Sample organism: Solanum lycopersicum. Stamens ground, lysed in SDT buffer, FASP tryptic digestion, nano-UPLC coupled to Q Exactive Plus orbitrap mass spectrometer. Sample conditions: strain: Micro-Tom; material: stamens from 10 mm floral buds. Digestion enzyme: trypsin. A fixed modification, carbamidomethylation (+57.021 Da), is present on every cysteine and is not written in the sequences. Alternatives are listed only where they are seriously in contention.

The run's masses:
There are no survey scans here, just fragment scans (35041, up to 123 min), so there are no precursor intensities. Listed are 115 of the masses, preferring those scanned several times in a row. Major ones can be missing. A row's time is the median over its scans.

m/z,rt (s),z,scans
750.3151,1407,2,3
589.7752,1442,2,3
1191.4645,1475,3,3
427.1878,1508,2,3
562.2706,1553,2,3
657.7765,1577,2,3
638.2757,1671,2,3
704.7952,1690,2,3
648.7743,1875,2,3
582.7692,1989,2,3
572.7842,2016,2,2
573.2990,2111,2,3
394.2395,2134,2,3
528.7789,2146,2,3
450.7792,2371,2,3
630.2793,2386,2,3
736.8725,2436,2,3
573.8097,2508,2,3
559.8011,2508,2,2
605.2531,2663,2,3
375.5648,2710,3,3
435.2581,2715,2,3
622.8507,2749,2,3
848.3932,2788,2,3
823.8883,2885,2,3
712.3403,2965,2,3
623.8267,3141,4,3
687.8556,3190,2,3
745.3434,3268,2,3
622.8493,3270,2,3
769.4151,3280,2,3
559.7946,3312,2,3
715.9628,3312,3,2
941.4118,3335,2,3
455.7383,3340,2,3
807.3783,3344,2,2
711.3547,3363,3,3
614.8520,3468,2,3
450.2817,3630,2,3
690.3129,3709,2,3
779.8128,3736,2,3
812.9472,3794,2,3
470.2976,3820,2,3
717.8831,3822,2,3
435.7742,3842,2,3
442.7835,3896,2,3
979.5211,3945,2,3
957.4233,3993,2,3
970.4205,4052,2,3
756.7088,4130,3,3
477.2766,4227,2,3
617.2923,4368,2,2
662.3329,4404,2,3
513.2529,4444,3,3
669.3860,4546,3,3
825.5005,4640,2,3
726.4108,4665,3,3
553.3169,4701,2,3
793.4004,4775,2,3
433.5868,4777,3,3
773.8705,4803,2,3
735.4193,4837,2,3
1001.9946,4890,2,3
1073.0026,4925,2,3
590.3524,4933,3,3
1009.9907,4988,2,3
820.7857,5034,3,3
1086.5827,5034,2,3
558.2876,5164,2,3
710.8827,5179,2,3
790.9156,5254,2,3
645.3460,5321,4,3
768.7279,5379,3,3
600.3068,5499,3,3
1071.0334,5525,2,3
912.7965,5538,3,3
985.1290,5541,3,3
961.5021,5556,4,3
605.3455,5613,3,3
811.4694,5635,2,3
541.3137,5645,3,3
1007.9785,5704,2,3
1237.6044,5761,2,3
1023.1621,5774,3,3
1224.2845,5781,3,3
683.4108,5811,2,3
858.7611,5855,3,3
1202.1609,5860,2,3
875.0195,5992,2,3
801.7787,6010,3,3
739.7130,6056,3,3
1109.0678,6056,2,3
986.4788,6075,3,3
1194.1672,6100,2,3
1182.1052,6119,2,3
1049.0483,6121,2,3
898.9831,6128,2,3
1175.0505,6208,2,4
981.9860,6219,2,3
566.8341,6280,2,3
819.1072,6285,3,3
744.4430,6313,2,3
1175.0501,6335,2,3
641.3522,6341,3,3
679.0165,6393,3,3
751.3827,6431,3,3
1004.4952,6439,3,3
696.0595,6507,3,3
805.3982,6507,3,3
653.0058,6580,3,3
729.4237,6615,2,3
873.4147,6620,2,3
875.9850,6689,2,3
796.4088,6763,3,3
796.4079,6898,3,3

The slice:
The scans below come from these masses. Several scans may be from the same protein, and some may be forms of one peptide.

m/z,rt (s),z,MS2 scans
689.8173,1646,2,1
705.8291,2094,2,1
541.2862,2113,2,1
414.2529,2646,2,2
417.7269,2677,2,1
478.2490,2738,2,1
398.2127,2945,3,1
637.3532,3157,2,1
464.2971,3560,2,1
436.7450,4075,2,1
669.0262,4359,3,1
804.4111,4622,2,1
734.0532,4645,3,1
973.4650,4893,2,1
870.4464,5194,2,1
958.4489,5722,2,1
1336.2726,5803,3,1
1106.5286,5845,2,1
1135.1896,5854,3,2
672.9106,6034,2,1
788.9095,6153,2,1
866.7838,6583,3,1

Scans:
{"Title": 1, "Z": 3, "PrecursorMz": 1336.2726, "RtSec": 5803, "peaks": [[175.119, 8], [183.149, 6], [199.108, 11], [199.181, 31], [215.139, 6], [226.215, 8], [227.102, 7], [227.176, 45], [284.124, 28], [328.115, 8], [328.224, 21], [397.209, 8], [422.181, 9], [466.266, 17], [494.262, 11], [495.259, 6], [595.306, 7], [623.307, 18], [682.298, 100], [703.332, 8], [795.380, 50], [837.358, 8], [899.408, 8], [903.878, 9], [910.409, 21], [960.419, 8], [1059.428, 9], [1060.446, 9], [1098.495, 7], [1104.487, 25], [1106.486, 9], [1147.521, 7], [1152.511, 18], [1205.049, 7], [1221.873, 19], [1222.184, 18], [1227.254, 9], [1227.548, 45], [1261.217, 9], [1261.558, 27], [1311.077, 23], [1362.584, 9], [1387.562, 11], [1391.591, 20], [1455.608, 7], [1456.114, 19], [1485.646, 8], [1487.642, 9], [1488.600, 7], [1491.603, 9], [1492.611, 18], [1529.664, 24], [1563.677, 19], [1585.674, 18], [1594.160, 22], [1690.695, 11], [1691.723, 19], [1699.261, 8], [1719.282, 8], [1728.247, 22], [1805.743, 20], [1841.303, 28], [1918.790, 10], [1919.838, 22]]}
Labelled peaks: 175.119 y1 +R, 422.181 y3 +SC, 682.298 y5 +PY, 795.380 y6 +L, 910.409 y7 +D, 1104.487 y9 +GH, 1362.584 y11 +EE, 1491.603 y12 +E, 1690.695 y14 +QA, 1805.743 y15 +D, 1147.521 y19(2+), 1205.049 y20(2+) +D, 1311.077 y22(2+) +PD, 1455.608 y24(2+) +EC, 227.176 b2 +LI, 328.224 b3 +T, 284.124 y4-18(2+), 837.358 y14-17(2+), 199.181 a2, 199.108 int. TP, 215.139 int. IT, 227.102 int. PE, 328.115 int. PDD, 397.209 int. EGPI, 494.262 int. PEGPI, 623.307 int. PEGPIE, 703.332 int. PDDVYI, 1456.114 y24(2+) M+1
Top hit: LITPEGPIEFECPDDVYILDQAEEEGHDLPYSCR
Match probability: 99%

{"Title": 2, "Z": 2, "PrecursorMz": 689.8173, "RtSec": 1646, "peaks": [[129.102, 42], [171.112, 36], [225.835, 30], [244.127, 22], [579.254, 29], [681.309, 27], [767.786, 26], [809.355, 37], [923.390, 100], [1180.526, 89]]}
Labelled peaks: 579.254 y5, 809.355 y7 +TE, 923.390 y8 +N, 1180.526 y11 +SGL, 129.102 y1-18, 171.112 a2, 681.309 precursor-17(2+)
Top hit: TPSGLNTETNCGK
Match probability: 90%

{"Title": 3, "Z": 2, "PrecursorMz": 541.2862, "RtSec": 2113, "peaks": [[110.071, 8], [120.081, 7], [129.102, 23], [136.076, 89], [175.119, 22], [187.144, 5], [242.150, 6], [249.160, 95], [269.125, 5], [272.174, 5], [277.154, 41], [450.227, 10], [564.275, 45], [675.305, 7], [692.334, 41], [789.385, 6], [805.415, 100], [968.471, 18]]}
Labelled peaks: 175.119 y1 +R, 450.227 y4 +SST, 564.275 y5 +N, 692.334 y6 +Q, 805.415 y7 +L, 968.471 y8 +Y, 277.154 b2 +LY, 675.305 y6-17, 789.385 b7-17, 249.160 a2, 242.150 int. LQ, 136.076 imm. Y
Top hit: LYLQNSSTR
Match probability: 99%

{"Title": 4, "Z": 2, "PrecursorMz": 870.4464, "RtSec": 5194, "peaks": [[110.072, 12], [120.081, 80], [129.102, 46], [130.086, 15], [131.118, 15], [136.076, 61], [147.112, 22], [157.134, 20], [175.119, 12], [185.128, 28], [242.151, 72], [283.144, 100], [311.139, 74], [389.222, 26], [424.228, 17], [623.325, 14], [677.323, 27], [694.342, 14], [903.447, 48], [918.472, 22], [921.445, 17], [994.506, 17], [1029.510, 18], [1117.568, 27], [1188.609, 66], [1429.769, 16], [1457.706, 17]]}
Labelled peaks: 147.112 y1 +K, 677.323 y5, 918.472 y7 +QL, 1117.568 y9 +AQ, 1188.609 y10 +A, 1429.769 y12 +LQ, 311.139 b2 +YF, 424.228 b3 +L, 623.325 b5 +QA, 129.102 y1-18, 130.086 y1-17, 1029.510 y8-17, 283.144 a2, 242.151 int. LQ, 389.222 int. FLQ, 120.081 imm. F, 136.076 imm. Y
Top hit: YFLQAAQQLSEQWK
Match probability: 90%

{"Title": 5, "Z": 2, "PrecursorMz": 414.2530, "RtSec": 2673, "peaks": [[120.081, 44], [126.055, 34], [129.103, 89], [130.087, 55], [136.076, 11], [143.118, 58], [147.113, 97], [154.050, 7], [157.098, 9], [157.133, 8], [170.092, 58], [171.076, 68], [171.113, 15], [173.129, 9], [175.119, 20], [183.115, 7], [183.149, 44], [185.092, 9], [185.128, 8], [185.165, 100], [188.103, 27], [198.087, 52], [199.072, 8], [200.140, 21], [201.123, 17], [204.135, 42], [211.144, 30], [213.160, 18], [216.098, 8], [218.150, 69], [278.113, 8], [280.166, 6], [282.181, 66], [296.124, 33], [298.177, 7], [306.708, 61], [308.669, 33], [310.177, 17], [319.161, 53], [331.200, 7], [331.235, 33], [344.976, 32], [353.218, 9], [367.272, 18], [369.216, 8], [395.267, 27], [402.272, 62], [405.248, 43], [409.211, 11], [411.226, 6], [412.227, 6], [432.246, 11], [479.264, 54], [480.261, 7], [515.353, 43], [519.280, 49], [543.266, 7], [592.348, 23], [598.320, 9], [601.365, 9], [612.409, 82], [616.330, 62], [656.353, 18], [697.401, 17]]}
Labelled peaks: 147.113 y1 +K, 218.150 y2 +A, 331.235 y3 +L, 402.272 y4 +A, 515.353 y5 +L, 612.409 y6 +P, 306.708 y6(2+), 216.098 b2 +QS, 129.103 y1-18, 130.087 y1-17, 200.140 y2-18, 201.123 y2-17, 198.087 b2-18, 199.072 b2-17, 296.124 b3-17, 409.211 b4-17, 479.264 b5-18, 592.348 b6-18, 188.103 a2, 405.248 precursor-18(2+), 280.166 int. SPL-18, 282.181 int. PLA, 298.177 int. SPL, 369.216 int. SPLA, 395.267 int. PLAL
Top hit: QSPLALAK
Match probability: 99%

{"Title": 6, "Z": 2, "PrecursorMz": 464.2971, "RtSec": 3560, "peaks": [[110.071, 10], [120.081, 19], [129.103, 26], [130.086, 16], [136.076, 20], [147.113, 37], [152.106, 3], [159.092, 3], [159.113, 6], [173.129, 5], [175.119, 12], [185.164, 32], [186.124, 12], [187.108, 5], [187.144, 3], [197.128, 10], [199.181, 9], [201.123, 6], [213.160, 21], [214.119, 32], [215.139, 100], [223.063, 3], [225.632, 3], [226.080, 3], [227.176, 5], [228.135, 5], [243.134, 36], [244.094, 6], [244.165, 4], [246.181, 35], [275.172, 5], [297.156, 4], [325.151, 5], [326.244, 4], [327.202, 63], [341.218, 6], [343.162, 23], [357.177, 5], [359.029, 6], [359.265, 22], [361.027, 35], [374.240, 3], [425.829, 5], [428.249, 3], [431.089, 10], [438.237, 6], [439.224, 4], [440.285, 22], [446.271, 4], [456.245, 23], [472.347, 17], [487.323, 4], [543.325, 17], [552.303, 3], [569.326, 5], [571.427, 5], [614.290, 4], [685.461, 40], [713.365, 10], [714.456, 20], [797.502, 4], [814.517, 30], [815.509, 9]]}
Labelled peaks: 147.113 y1 +K, 246.181 y2 +V, 359.265 y3 +I, 472.347 y4 +L, 685.461 y6 +NV, 243.134 b2 +LE, 357.177 b3 +N, 456.245 b4 +V, 569.326 b5 +L, 129.103 y1-18, 130.086 y1-17, 438.237 b4-18, 552.303 b5-17, 215.139 a2, 428.249 a4, 186.124 int. NV-28, 199.181 int. LI-28, 214.119 int. NV, 226.080 int. EN-18, 227.176 int. LI, 244.094 int. EN, 325.151 int. ENV-18, 326.244 int. VLI, 327.202 int. NVL, 343.162 int. ENV
Top hit: LENVLIVK
Match probability: 80%
Runners-up: IENVLIVK (confidence 20%)
Mass alone cannot separate the I and L versions.
Probable second peptide in the scan: LVVQLVGAK, 2+, precursor 463.81. Ions: 213.160 b2, 275.172 y3, 374.240 y4, 440.285 b4, 487.323 y5

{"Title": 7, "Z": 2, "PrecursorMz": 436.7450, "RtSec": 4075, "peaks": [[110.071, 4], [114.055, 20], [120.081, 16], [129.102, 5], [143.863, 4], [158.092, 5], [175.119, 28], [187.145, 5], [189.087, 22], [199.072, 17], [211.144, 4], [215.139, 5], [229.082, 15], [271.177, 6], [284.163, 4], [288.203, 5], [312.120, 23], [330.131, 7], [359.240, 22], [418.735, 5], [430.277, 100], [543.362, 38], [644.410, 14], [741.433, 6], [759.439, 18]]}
Labelled peaks: 175.119 y1 +R, 288.203 y2 +L, 359.240 y3 +A, 430.277 y4 +A, 543.362 y5 +L, 644.410 y6 +T, 759.439 y7 +D, 114.055 b1 +[Acetyl]-A, 229.082 b2 +D, 330.131 b3 +T, 158.092 y1-17, 271.177 y2-17, 741.433 y7-18, 312.120 b3-18, 187.145 int. TL-28, 215.139 int. TL
Top hit: [Acetyl]-ADTLAALR
Match probability: 99%

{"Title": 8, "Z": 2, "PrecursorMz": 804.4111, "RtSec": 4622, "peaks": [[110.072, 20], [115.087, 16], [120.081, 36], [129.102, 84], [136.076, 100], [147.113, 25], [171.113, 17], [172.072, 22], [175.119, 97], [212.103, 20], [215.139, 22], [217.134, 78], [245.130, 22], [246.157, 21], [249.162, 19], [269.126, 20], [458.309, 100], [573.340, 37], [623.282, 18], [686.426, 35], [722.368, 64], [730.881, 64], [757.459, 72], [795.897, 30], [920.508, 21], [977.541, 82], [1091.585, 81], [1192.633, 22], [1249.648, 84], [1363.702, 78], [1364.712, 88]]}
Labelled peaks: 175.119 y1 +R, 246.157 y2 +A, 458.309 y4 +VL, 573.340 y5 +D, 686.426 y6 +L, 757.459 y7 +A, 920.508 y8 +Y, 977.541 y9 +G, 1091.585 y10 +N, 1192.633 y11 +T, 1249.648 y12 +G, 1363.702 y13 +N, 730.881 y14(2+) +P, 245.130 b2 +FP, 722.368 y14-17(2+), 217.134 a2, 795.897 precursor-17(2+), 172.072 int. NG, 212.103 int. PN, 269.126 int. PNG, 120.081 imm. F, 136.076 imm. Y, 1364.712 y13 M+1
Top hit: FPNGTNGYALDVLAR
Match probability: 99%

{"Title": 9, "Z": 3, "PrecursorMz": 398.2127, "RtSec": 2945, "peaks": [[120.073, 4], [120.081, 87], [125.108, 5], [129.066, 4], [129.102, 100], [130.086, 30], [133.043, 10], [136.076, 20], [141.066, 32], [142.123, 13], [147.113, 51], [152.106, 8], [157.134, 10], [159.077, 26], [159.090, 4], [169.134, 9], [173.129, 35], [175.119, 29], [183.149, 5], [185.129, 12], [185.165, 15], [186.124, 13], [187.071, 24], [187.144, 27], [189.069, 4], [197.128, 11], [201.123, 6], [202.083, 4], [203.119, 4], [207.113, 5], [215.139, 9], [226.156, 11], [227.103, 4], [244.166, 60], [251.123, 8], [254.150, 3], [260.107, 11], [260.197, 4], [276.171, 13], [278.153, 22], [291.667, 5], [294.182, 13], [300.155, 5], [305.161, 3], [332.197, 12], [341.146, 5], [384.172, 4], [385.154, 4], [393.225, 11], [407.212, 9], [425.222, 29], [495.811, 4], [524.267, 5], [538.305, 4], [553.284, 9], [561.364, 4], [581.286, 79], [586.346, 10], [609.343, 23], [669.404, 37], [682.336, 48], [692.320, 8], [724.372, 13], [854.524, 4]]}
Labelled peaks: no assignments
Top hit: unassigned

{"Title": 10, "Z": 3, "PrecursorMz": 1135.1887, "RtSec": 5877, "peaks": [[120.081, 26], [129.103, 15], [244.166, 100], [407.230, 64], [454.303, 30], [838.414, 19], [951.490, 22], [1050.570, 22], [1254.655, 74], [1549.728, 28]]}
Labelled peaks: 244.166 y2 +PK, 407.230 y3 +Y, 838.414 y7, 951.490 y8 +L, 1050.570 y9 +V, 1254.655 y11 +GF, 129.103 y1-18, 120.081 imm. F
Top hit: VTAGSVDQSDGNFLDEDQEAAGFVLTCVAYPK
Match probability: 60%

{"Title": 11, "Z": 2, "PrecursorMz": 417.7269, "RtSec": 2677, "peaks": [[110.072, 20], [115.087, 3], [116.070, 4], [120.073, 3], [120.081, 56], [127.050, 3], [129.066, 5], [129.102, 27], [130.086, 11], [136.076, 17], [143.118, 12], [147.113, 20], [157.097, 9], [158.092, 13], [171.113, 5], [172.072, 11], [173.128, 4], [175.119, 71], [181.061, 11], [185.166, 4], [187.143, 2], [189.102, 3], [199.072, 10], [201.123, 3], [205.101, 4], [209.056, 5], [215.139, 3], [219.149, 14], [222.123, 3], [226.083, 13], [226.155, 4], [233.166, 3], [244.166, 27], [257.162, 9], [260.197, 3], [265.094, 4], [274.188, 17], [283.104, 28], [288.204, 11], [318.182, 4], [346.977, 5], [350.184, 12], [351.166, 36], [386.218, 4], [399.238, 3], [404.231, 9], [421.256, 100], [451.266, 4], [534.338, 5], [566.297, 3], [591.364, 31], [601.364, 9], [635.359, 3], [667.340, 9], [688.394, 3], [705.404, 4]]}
Labelled peaks: 175.119 y1 +R, 274.188 y2 +V, 421.256 y3 +F, 534.338 y4 +I, 591.364 y5 +G, 705.404 y6 +N, 158.092 y1-17, 257.162 y2-17, 404.231 y3-17, 226.083 b2-18, 283.104 b3-18, 143.118 int. GI-28, 171.113 int. GI, 172.072 int. NG, 318.182 int. GIF, 120.081 imm. F
Top hit: ENGIFVR
Match probability: 99%

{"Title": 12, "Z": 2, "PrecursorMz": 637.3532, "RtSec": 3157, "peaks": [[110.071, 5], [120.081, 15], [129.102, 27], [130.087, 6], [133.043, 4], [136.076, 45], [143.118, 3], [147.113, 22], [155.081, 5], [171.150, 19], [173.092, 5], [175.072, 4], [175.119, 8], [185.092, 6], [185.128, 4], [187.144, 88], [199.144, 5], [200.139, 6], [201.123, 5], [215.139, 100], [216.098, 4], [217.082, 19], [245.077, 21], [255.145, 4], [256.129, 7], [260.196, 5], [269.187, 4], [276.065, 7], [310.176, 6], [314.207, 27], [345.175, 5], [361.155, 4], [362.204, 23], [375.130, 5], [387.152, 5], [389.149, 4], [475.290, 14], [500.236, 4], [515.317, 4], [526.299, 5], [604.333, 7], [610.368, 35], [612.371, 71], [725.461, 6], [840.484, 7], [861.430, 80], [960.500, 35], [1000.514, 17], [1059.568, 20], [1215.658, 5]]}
Labelled peaks: 147.113 y1 +K, 362.204 y3 +NT, 475.290 y4 +I, 604.333 y5 +E, 861.430 y8 +GAE, 960.500 y9 +V, 1059.568 y10 +V, 215.139 b2 +TL, 314.207 b3 +V, 129.102 y1-18, 130.087 y1-17, 345.175 y3-17, 187.144 a2, 171.150 int. VV-28, 199.144 int. VV, 216.098 int. NT, 387.152 int. GAEE
Top hit: TLVVGAEEINTK
Match probability: 99%
Probable second peptide in the scan: SSVCDIPPTGLK, 2+, precursor 637.33. Ions: 175.072 b2, 260.196 y2, 515.317 y5, 612.371 y6, 725.461 y7, 840.484 y8, 1000.514 y9

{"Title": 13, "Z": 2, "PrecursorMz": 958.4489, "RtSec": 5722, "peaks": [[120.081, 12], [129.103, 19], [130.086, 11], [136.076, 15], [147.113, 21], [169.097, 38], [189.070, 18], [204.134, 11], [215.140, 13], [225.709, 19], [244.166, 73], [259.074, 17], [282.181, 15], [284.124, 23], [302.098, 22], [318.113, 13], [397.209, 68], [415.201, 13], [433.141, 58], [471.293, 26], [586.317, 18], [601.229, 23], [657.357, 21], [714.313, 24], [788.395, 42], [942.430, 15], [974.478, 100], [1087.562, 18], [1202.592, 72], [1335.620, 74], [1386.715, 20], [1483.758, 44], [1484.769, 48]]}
Labelled peaks: 147.113 y1 +K, 244.166 y2 +P, 471.293 y4 +NL, 586.317 y5 +D, 657.357 y6 +A, 788.395 y7 +M, 974.478 y8 +W, 1087.562 y9 +I, 1202.592 y10 +D, 1386.715 y12 +AL, 1483.758 y13 +P, 189.070 b2 +MG, 318.113 b3 +E, 433.141 b4 +D, 601.229 b6 +PA, 714.313 b7 +L, 942.430 b9 +DI, 129.103 y1-18, 130.086 y1-17, 169.097 int. PA, 282.181 int. PAL, 284.124 int. DPA, 302.098 int. GED, 397.209 int. DPAL, 415.201 int. DIW, 1484.769 y13 M+1
Top hit: MGEDPALDIWMADNLPK
Match probability: 99%

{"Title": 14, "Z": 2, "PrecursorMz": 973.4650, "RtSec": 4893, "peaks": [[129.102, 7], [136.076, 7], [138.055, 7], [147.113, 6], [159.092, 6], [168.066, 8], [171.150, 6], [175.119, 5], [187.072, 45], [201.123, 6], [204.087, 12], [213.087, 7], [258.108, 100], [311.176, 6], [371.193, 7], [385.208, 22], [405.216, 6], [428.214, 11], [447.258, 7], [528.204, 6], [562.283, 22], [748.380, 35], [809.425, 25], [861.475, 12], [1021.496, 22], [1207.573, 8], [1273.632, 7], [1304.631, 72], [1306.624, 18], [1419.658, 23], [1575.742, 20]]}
Labelled peaks: 147.113 y1 +K, 447.258 y4 +TAQ, 562.283 y5 +D, 748.380 y7 +SV, 861.475 y8 +I, 1021.496 y9 +C, 1207.573 y10 +W, 1304.631 y11 +P, 1419.658 y12 +D, 1575.742 y14 +GV, 187.072 b2 +DA, 258.108 b3 +A, 371.193 b4 +I, 428.214 b5 +G, 129.102 y1-18, 201.123 int. IS, 213.087 int. DP, 385.208 int. IGVD, 159.092 imm. W
Top hit: DAAIGVDPWCISVDTAQK
Match probability: 90%

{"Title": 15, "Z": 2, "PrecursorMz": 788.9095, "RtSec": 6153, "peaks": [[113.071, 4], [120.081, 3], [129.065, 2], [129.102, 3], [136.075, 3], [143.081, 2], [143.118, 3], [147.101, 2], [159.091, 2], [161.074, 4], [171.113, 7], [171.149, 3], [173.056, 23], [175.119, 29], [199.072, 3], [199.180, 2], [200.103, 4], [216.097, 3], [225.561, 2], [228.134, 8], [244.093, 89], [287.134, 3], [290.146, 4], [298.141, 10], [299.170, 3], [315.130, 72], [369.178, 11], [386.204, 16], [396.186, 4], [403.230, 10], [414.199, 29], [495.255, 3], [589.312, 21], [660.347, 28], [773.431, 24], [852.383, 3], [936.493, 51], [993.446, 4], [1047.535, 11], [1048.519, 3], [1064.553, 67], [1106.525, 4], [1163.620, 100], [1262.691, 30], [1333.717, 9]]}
Labelled peaks: 175.119 y1 +R, 290.146 y2 +D, 403.230 y3 +L, 589.312 y4 +W, 660.347 y5 +A, 773.431 y6 +L, 936.493 y7 +Y, 1064.553 y8 +Q, 1163.620 y9 +V, 1262.691 y10 +V, 1333.717 y11 +A, 173.056 b2 +DG, 244.093 b3 +A, 315.130 b4 +A, 414.199 b5 +V, 386.204 y3-17, 1047.535 y8-17, 396.186 b5-18, 495.255 b6-18, 216.097 a3, 287.134 a4, 129.065 int. GA, 143.081 int. AA, 143.118 int. AV-28, 171.113 int. AV, 200.103 int. GAA, 228.134 int. VQ, 299.170 int. GAAV, 136.075 imm. Y, 159.091 imm. W
Top hit: DGAAVVQYLAWLDR
Match probability: 99%

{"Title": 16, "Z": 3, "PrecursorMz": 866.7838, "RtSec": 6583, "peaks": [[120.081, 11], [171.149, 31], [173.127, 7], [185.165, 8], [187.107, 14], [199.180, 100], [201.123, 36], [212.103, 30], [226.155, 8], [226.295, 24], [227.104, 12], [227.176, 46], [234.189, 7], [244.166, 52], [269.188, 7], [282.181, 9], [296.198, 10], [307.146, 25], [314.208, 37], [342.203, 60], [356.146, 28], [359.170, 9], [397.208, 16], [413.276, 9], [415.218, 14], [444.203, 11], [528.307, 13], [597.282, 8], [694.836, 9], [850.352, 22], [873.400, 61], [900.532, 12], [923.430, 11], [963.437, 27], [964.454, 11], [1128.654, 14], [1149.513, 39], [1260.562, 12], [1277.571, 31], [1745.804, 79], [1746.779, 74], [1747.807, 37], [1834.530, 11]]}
Labelled peaks: 307.146 y2 +CK, 444.203 y3 +H, 850.352 y6 +NEY, 963.437 y7 +L, 1149.513 y8 +W, 1277.571 y9 +Q, 1745.804 y13, 873.400 y13(2+), 227.176 b2 +LI, 342.203 b3 +D, 528.307 b5 +VS, 1260.562 y9-17, 199.180 a2, 314.208 a3, 173.127 int. SL-28, 187.107 int. VS, 201.123 int. SL, 227.104 int. PE, 356.146 int. PEE, 413.276 int. VSLL, 415.218 int. IDVS
Top hit: LIDVSLLVPEEIQWLNEYHCK
Match probability: 99%

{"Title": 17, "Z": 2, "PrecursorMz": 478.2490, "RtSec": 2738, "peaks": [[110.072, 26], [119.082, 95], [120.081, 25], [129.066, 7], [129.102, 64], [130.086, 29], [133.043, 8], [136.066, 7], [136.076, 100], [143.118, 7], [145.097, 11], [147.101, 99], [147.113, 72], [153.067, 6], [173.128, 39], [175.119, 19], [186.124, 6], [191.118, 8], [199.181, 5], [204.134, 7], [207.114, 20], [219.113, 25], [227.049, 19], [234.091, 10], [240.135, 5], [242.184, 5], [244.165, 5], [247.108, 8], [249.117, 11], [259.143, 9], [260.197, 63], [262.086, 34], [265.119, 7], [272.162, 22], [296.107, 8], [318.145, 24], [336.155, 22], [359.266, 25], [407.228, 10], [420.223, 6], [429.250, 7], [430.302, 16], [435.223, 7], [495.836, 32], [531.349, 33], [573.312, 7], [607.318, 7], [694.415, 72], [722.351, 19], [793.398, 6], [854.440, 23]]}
Labelled peaks: 147.113 y1 +K, 260.197 y2 +L, 359.266 y3 +V, 430.302 y4 +A, 531.349 y5 +T, 694.415 y6 +Y, 854.440 y7 +C, 262.086 b2 +TC, 129.102 y1-18, 130.086 y1-17, 242.184 y2-18, 234.091 a2, 272.162 int. TAV, 318.145 int. YTA-18, 336.155 int. YTA, 435.223 int. YTAV, 133.043 imm. C(cam), 136.076 imm. Y
Top hit: TCYTAVLK
Match probability: 99%

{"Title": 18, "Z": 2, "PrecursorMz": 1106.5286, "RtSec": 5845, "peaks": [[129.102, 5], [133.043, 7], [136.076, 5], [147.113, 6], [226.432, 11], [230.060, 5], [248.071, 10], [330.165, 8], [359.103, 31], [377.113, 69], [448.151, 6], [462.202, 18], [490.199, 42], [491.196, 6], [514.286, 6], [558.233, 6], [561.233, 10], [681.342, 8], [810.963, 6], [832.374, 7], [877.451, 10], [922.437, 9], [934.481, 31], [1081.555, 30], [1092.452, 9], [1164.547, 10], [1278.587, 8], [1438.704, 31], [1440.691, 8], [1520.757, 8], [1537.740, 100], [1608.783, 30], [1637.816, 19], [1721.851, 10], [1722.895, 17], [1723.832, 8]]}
Labelled peaks: 147.113 y1 +K, 922.437 y7, 1164.547 y9 +NQ, 1440.691 y11 +YL, 1537.740 y12 +P, 1608.783 y13 +A, 1721.851 y14 +L, 248.071 b2 +CS, 377.113 b3 +E, 490.199 b4 +I, 129.102 y1-18, 230.060 b2-18, 359.103 b3-18, 133.043 a1, 462.202 a4, 330.165 int. SEI, 136.076 imm. Y
Top hit: CSEILAPYLNQSEMEWLK as its M+1 isotope
Match probability: 99%

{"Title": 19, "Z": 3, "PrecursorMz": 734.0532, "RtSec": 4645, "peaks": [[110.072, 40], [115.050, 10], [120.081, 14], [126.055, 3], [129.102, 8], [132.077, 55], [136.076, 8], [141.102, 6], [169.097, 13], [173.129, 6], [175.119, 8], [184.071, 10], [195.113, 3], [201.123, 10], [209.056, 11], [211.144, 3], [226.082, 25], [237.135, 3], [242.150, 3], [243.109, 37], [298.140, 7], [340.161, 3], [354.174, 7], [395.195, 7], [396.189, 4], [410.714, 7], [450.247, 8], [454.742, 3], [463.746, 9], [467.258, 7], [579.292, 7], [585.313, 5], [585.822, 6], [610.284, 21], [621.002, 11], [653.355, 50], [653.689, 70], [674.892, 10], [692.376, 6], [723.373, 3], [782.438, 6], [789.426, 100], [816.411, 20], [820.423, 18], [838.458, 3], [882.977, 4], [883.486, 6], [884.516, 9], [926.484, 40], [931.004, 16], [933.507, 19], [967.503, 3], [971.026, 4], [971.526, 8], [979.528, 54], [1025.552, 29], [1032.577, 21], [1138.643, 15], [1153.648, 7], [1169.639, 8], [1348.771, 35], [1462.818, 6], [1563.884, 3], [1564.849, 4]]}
Labelled peaks: 175.119 y1 +R, 450.247 y4 +FAG, 579.292 y5 +E, 692.376 y6 +L, 789.426 y7 +P, 926.484 y8 +H, 463.746 y8(2+), 1025.552 y9 +V, 1138.643 y10 +I, 1348.771 y12 +PL, 674.892 y12(2+), 1462.818 y13 +N, 1563.884 y14 +T, 782.438 y14(2+), 931.004 y17(2+) +PAE, 621.002 y17(3+), 979.528 y18(2+) +P, 653.355 y18(3+), 243.109 b2 +NQ, 340.161 b3 +P, 454.742 y8-18(2+), 971.026 y18-17(2+), 226.082 b2-17, 141.102 int. PA-28, 169.097 int. PA, 195.113 int. PP, 211.144 int. PL, 237.135 int. VH, 298.140 int. PAE, 395.195 int. PPAE, 610.284 int. PPAETN, 110.072 imm. H, 120.081 imm. F, 653.689 y18(3+) M+1, 971.526 y18-17(2+) M+1
Top hit: NQPPAETNPLIVHPLEFAGR
Match probability: 99%

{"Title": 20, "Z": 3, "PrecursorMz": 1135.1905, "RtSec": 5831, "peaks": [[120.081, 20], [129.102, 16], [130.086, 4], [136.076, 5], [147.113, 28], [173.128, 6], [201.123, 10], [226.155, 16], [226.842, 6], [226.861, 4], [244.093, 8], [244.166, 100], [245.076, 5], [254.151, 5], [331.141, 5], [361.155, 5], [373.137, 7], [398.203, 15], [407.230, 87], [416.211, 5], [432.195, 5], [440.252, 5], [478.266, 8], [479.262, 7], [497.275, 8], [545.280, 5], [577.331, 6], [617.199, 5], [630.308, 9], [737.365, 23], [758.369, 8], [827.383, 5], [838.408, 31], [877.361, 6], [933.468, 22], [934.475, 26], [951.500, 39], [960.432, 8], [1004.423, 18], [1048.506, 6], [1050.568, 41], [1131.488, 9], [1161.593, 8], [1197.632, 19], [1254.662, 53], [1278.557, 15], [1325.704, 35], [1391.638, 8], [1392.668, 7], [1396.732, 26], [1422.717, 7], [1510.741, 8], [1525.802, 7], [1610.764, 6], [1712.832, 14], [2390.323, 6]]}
Labelled peaks: 147.113 y1 +K, 244.166 y2 +P, 407.230 y3 +Y, 478.266 y4 +A, 577.331 y5 +V, 737.365 y6 +C, 838.408 y7 +T, 951.500 y8 +L, 1050.568 y9 +V, 1197.632 y10 +F, 1254.662 y11 +G, 1325.704 y12 +A, 1396.732 y13 +A, 201.123 b2 +VT, 416.211 b5 +AGS, 630.308 b7 +VD, 758.369 b8 +Q, 960.432 b10 +SD, 1131.488 b12 +GN, 1278.557 b13 +F, 1391.638 b14 +L, 129.102 y1-18, 130.086 y1-17, 226.155 y2-18, 934.475 y8-17, 254.151 b3-18, 398.203 b5-18, 497.275 b6-18, 827.383 b9-18, 173.128 a2, 244.093 int. DQ, 245.076 int. DE, 331.141 int. CVA, 361.155 int. TCV, 373.137 int. EDQ, 120.081 imm. F, 136.076 imm. Y
Top hit: VTAGSVDQSDGNFLDEDQEAAGFVLTCVAYPK
Match probability: 99%

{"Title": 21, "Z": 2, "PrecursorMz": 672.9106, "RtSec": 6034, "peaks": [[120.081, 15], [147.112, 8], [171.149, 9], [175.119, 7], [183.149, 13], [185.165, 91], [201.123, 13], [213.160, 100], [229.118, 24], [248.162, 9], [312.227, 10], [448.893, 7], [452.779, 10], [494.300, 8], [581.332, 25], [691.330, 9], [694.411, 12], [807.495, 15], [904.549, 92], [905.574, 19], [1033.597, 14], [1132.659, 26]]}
Labelled peaks: 147.112 y1 +K, 248.162 y2 +T, 494.300 y4 +FV, 581.332 y5 +S, 694.411 y6 +L, 807.495 y7 +L, 904.549 y8 +P, 452.779 y8(2+), 1033.597 y9 +E, 1132.659 y10 +V, 213.160 b2 +LV, 312.227 b3 +V, 185.165 a2, 201.123 int. LS, 229.118 int. VE, 120.081 imm. F
Top hit: LVVEPLLSFVTK
Match probability: 99%

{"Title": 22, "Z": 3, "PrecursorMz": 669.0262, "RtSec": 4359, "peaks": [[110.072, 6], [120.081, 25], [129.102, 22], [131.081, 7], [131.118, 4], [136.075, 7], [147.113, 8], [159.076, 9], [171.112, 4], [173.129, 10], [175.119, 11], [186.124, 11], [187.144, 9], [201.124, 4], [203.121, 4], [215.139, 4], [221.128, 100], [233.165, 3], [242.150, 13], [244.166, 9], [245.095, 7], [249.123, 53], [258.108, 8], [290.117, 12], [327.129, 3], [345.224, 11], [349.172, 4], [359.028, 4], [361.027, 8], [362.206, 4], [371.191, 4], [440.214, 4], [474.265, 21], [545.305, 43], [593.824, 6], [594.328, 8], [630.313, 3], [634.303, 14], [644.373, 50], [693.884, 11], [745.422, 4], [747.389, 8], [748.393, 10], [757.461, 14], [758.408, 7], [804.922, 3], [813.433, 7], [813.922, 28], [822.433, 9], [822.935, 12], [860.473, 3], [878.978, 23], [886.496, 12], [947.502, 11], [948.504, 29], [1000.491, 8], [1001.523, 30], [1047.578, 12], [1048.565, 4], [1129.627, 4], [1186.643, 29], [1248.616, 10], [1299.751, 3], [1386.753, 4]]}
Labelled peaks: 175.119 y1 +R, 345.224 y3 +VA, 474.265 y4 +E, 545.305 y5 +A, 644.373 y6 +V, 757.461 y7 +I, 886.496 y8 +E, 1001.523 y9 +D, 1129.627 y10 +K, 1186.643 y11 +G, 593.824 y11(2+), 1386.753 y13 +SI, 693.884 y13(2+), 758.408 y14(2+) +E, 822.433 y15(2+) +Q, 878.978 y16(2+) +I, 249.123 b2 +TF, 362.206 b3 +I, 1248.616 b11, 813.433 y15-18(2+), 813.922 y15-17(2+), 221.128 a2, 171.112 int. IG, 173.129 int. SI-28, 186.124 int. GK, 201.124 int. SI, 242.150 int. IQ, 258.108 int. QE, 371.191 int. IQE, 120.081 imm. F, 594.328 y11(2+) M+1, 822.935 y15(2+) M+1
Top hit: TFIQESIGKDEIVAEVAR
Match probability: 99%

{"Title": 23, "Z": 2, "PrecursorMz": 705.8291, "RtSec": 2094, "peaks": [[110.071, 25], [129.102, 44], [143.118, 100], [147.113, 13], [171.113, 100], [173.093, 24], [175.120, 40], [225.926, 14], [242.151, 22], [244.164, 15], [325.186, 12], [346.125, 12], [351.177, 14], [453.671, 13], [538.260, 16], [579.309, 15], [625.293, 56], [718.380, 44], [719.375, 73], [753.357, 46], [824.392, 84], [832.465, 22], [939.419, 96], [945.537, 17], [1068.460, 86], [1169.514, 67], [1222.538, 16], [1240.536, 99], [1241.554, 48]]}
Labelled peaks: 175.120 y1 +R, 538.260 y4 +YAE, 625.293 y5 +S, 753.357 y6 +Q, 824.392 y7 +A, 939.419 y8 +D, 1068.460 y9 +E, 1169.514 y10 +T, 1240.536 y11 +A, 171.113 b2 +AV, 242.151 b3 +A, 1222.538 y11-18, 325.186 b4-18, 143.118 a2, 173.093 int. AT, 346.125 int. TED
Top hit: AVATEDAQSYAER
Match probability: 99%

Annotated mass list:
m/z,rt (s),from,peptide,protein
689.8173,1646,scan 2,TPSGLNTETNCGK,app2
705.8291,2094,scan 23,AVATEDAQSYAER,Uncharacterized protein (A0A3Q7IEK4)
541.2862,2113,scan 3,LYLQNSSTR,Conserved oligomeric Golgi complex subunit 3 (A0A3Q7FY89)
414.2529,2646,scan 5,QSPLALAK,app2
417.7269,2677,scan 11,ENGIFVR,app2
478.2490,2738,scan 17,TCYTAVLK,app2
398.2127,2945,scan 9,unknown,-
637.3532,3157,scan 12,TLVVGAEEINTK,Uncharacterized protein (A0A3Q7IEK4)
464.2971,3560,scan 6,LENVLIVK (I or L uncertain),app2
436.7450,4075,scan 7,[Acetyl]-ADTLAALR,app2
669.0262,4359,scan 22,TFIQESIGKDEIVAEVAR,Large ribosomal subunit protein bL9c (A0A3Q7HCR8)
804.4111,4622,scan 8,FPNGTNGYALDVLAR,app2
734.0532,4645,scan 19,NQPPAETNPLIVHPLEFAGR,app2
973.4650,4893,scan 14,DAAIGVDPWCISVDTAQK,app2
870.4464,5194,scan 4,YFLQAAQQLSEQWK,app2
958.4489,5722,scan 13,MGEDPALDIWMADNLPK,app2
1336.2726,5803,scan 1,LITPEGPIEFECPDDVYILDQAEEEGHDLPYSCR,SEND33
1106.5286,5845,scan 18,CSEILAPYLNQSEMEWLK as its M+1 isotope,app2
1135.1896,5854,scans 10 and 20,VTAGSVDQSDGNFLDEDQEAAGFVLTCVAYPK,SEND33
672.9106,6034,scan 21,LVVEPLLSFVTK,Conserved oligomeric Golgi complex subunit 3 (A0A3Q7FY89)
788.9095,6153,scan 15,DGAAVVQYLAWLDR,app2
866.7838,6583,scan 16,LIDVSLLVPEEIQWLNEYHCK,app2

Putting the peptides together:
- Scans 1 and 20: 2 peptides of Ferredoxin-1, chloroplastic (SEND33, Q43517). These scans cover residues 54-87 and 98-129 of its 144 residues. Scan 10 may belong here too.
- Scans 2, 4, 5, 6, 7, 8, 11, 13, 14, 15, 16, 17, 18 and 19: 14 peptides of Xaa-Pro aminopeptidase (app2, Q93X45). These scans cover residues 2-9, 70-83, 87-121, 147-166, 242-248, 273-285, 326-333, 351-364, 478-485, 495-509, 573-580 and 608-646 of its 654 residues.
- Scans 3 and 21: 2 peptides of Conserved oligomeric Golgi complex subunit 3 (LOC101251770, A0A3Q7FY89). These scans cover residues 650-661 and 720-728 of its 779 residues.
- Scans 12 and 23: 2 peptides of Uncharacterized protein (LOC101250639, A0A3Q7IEK4). These scans cover residues 134-146 and 197-208 of its 215 residues.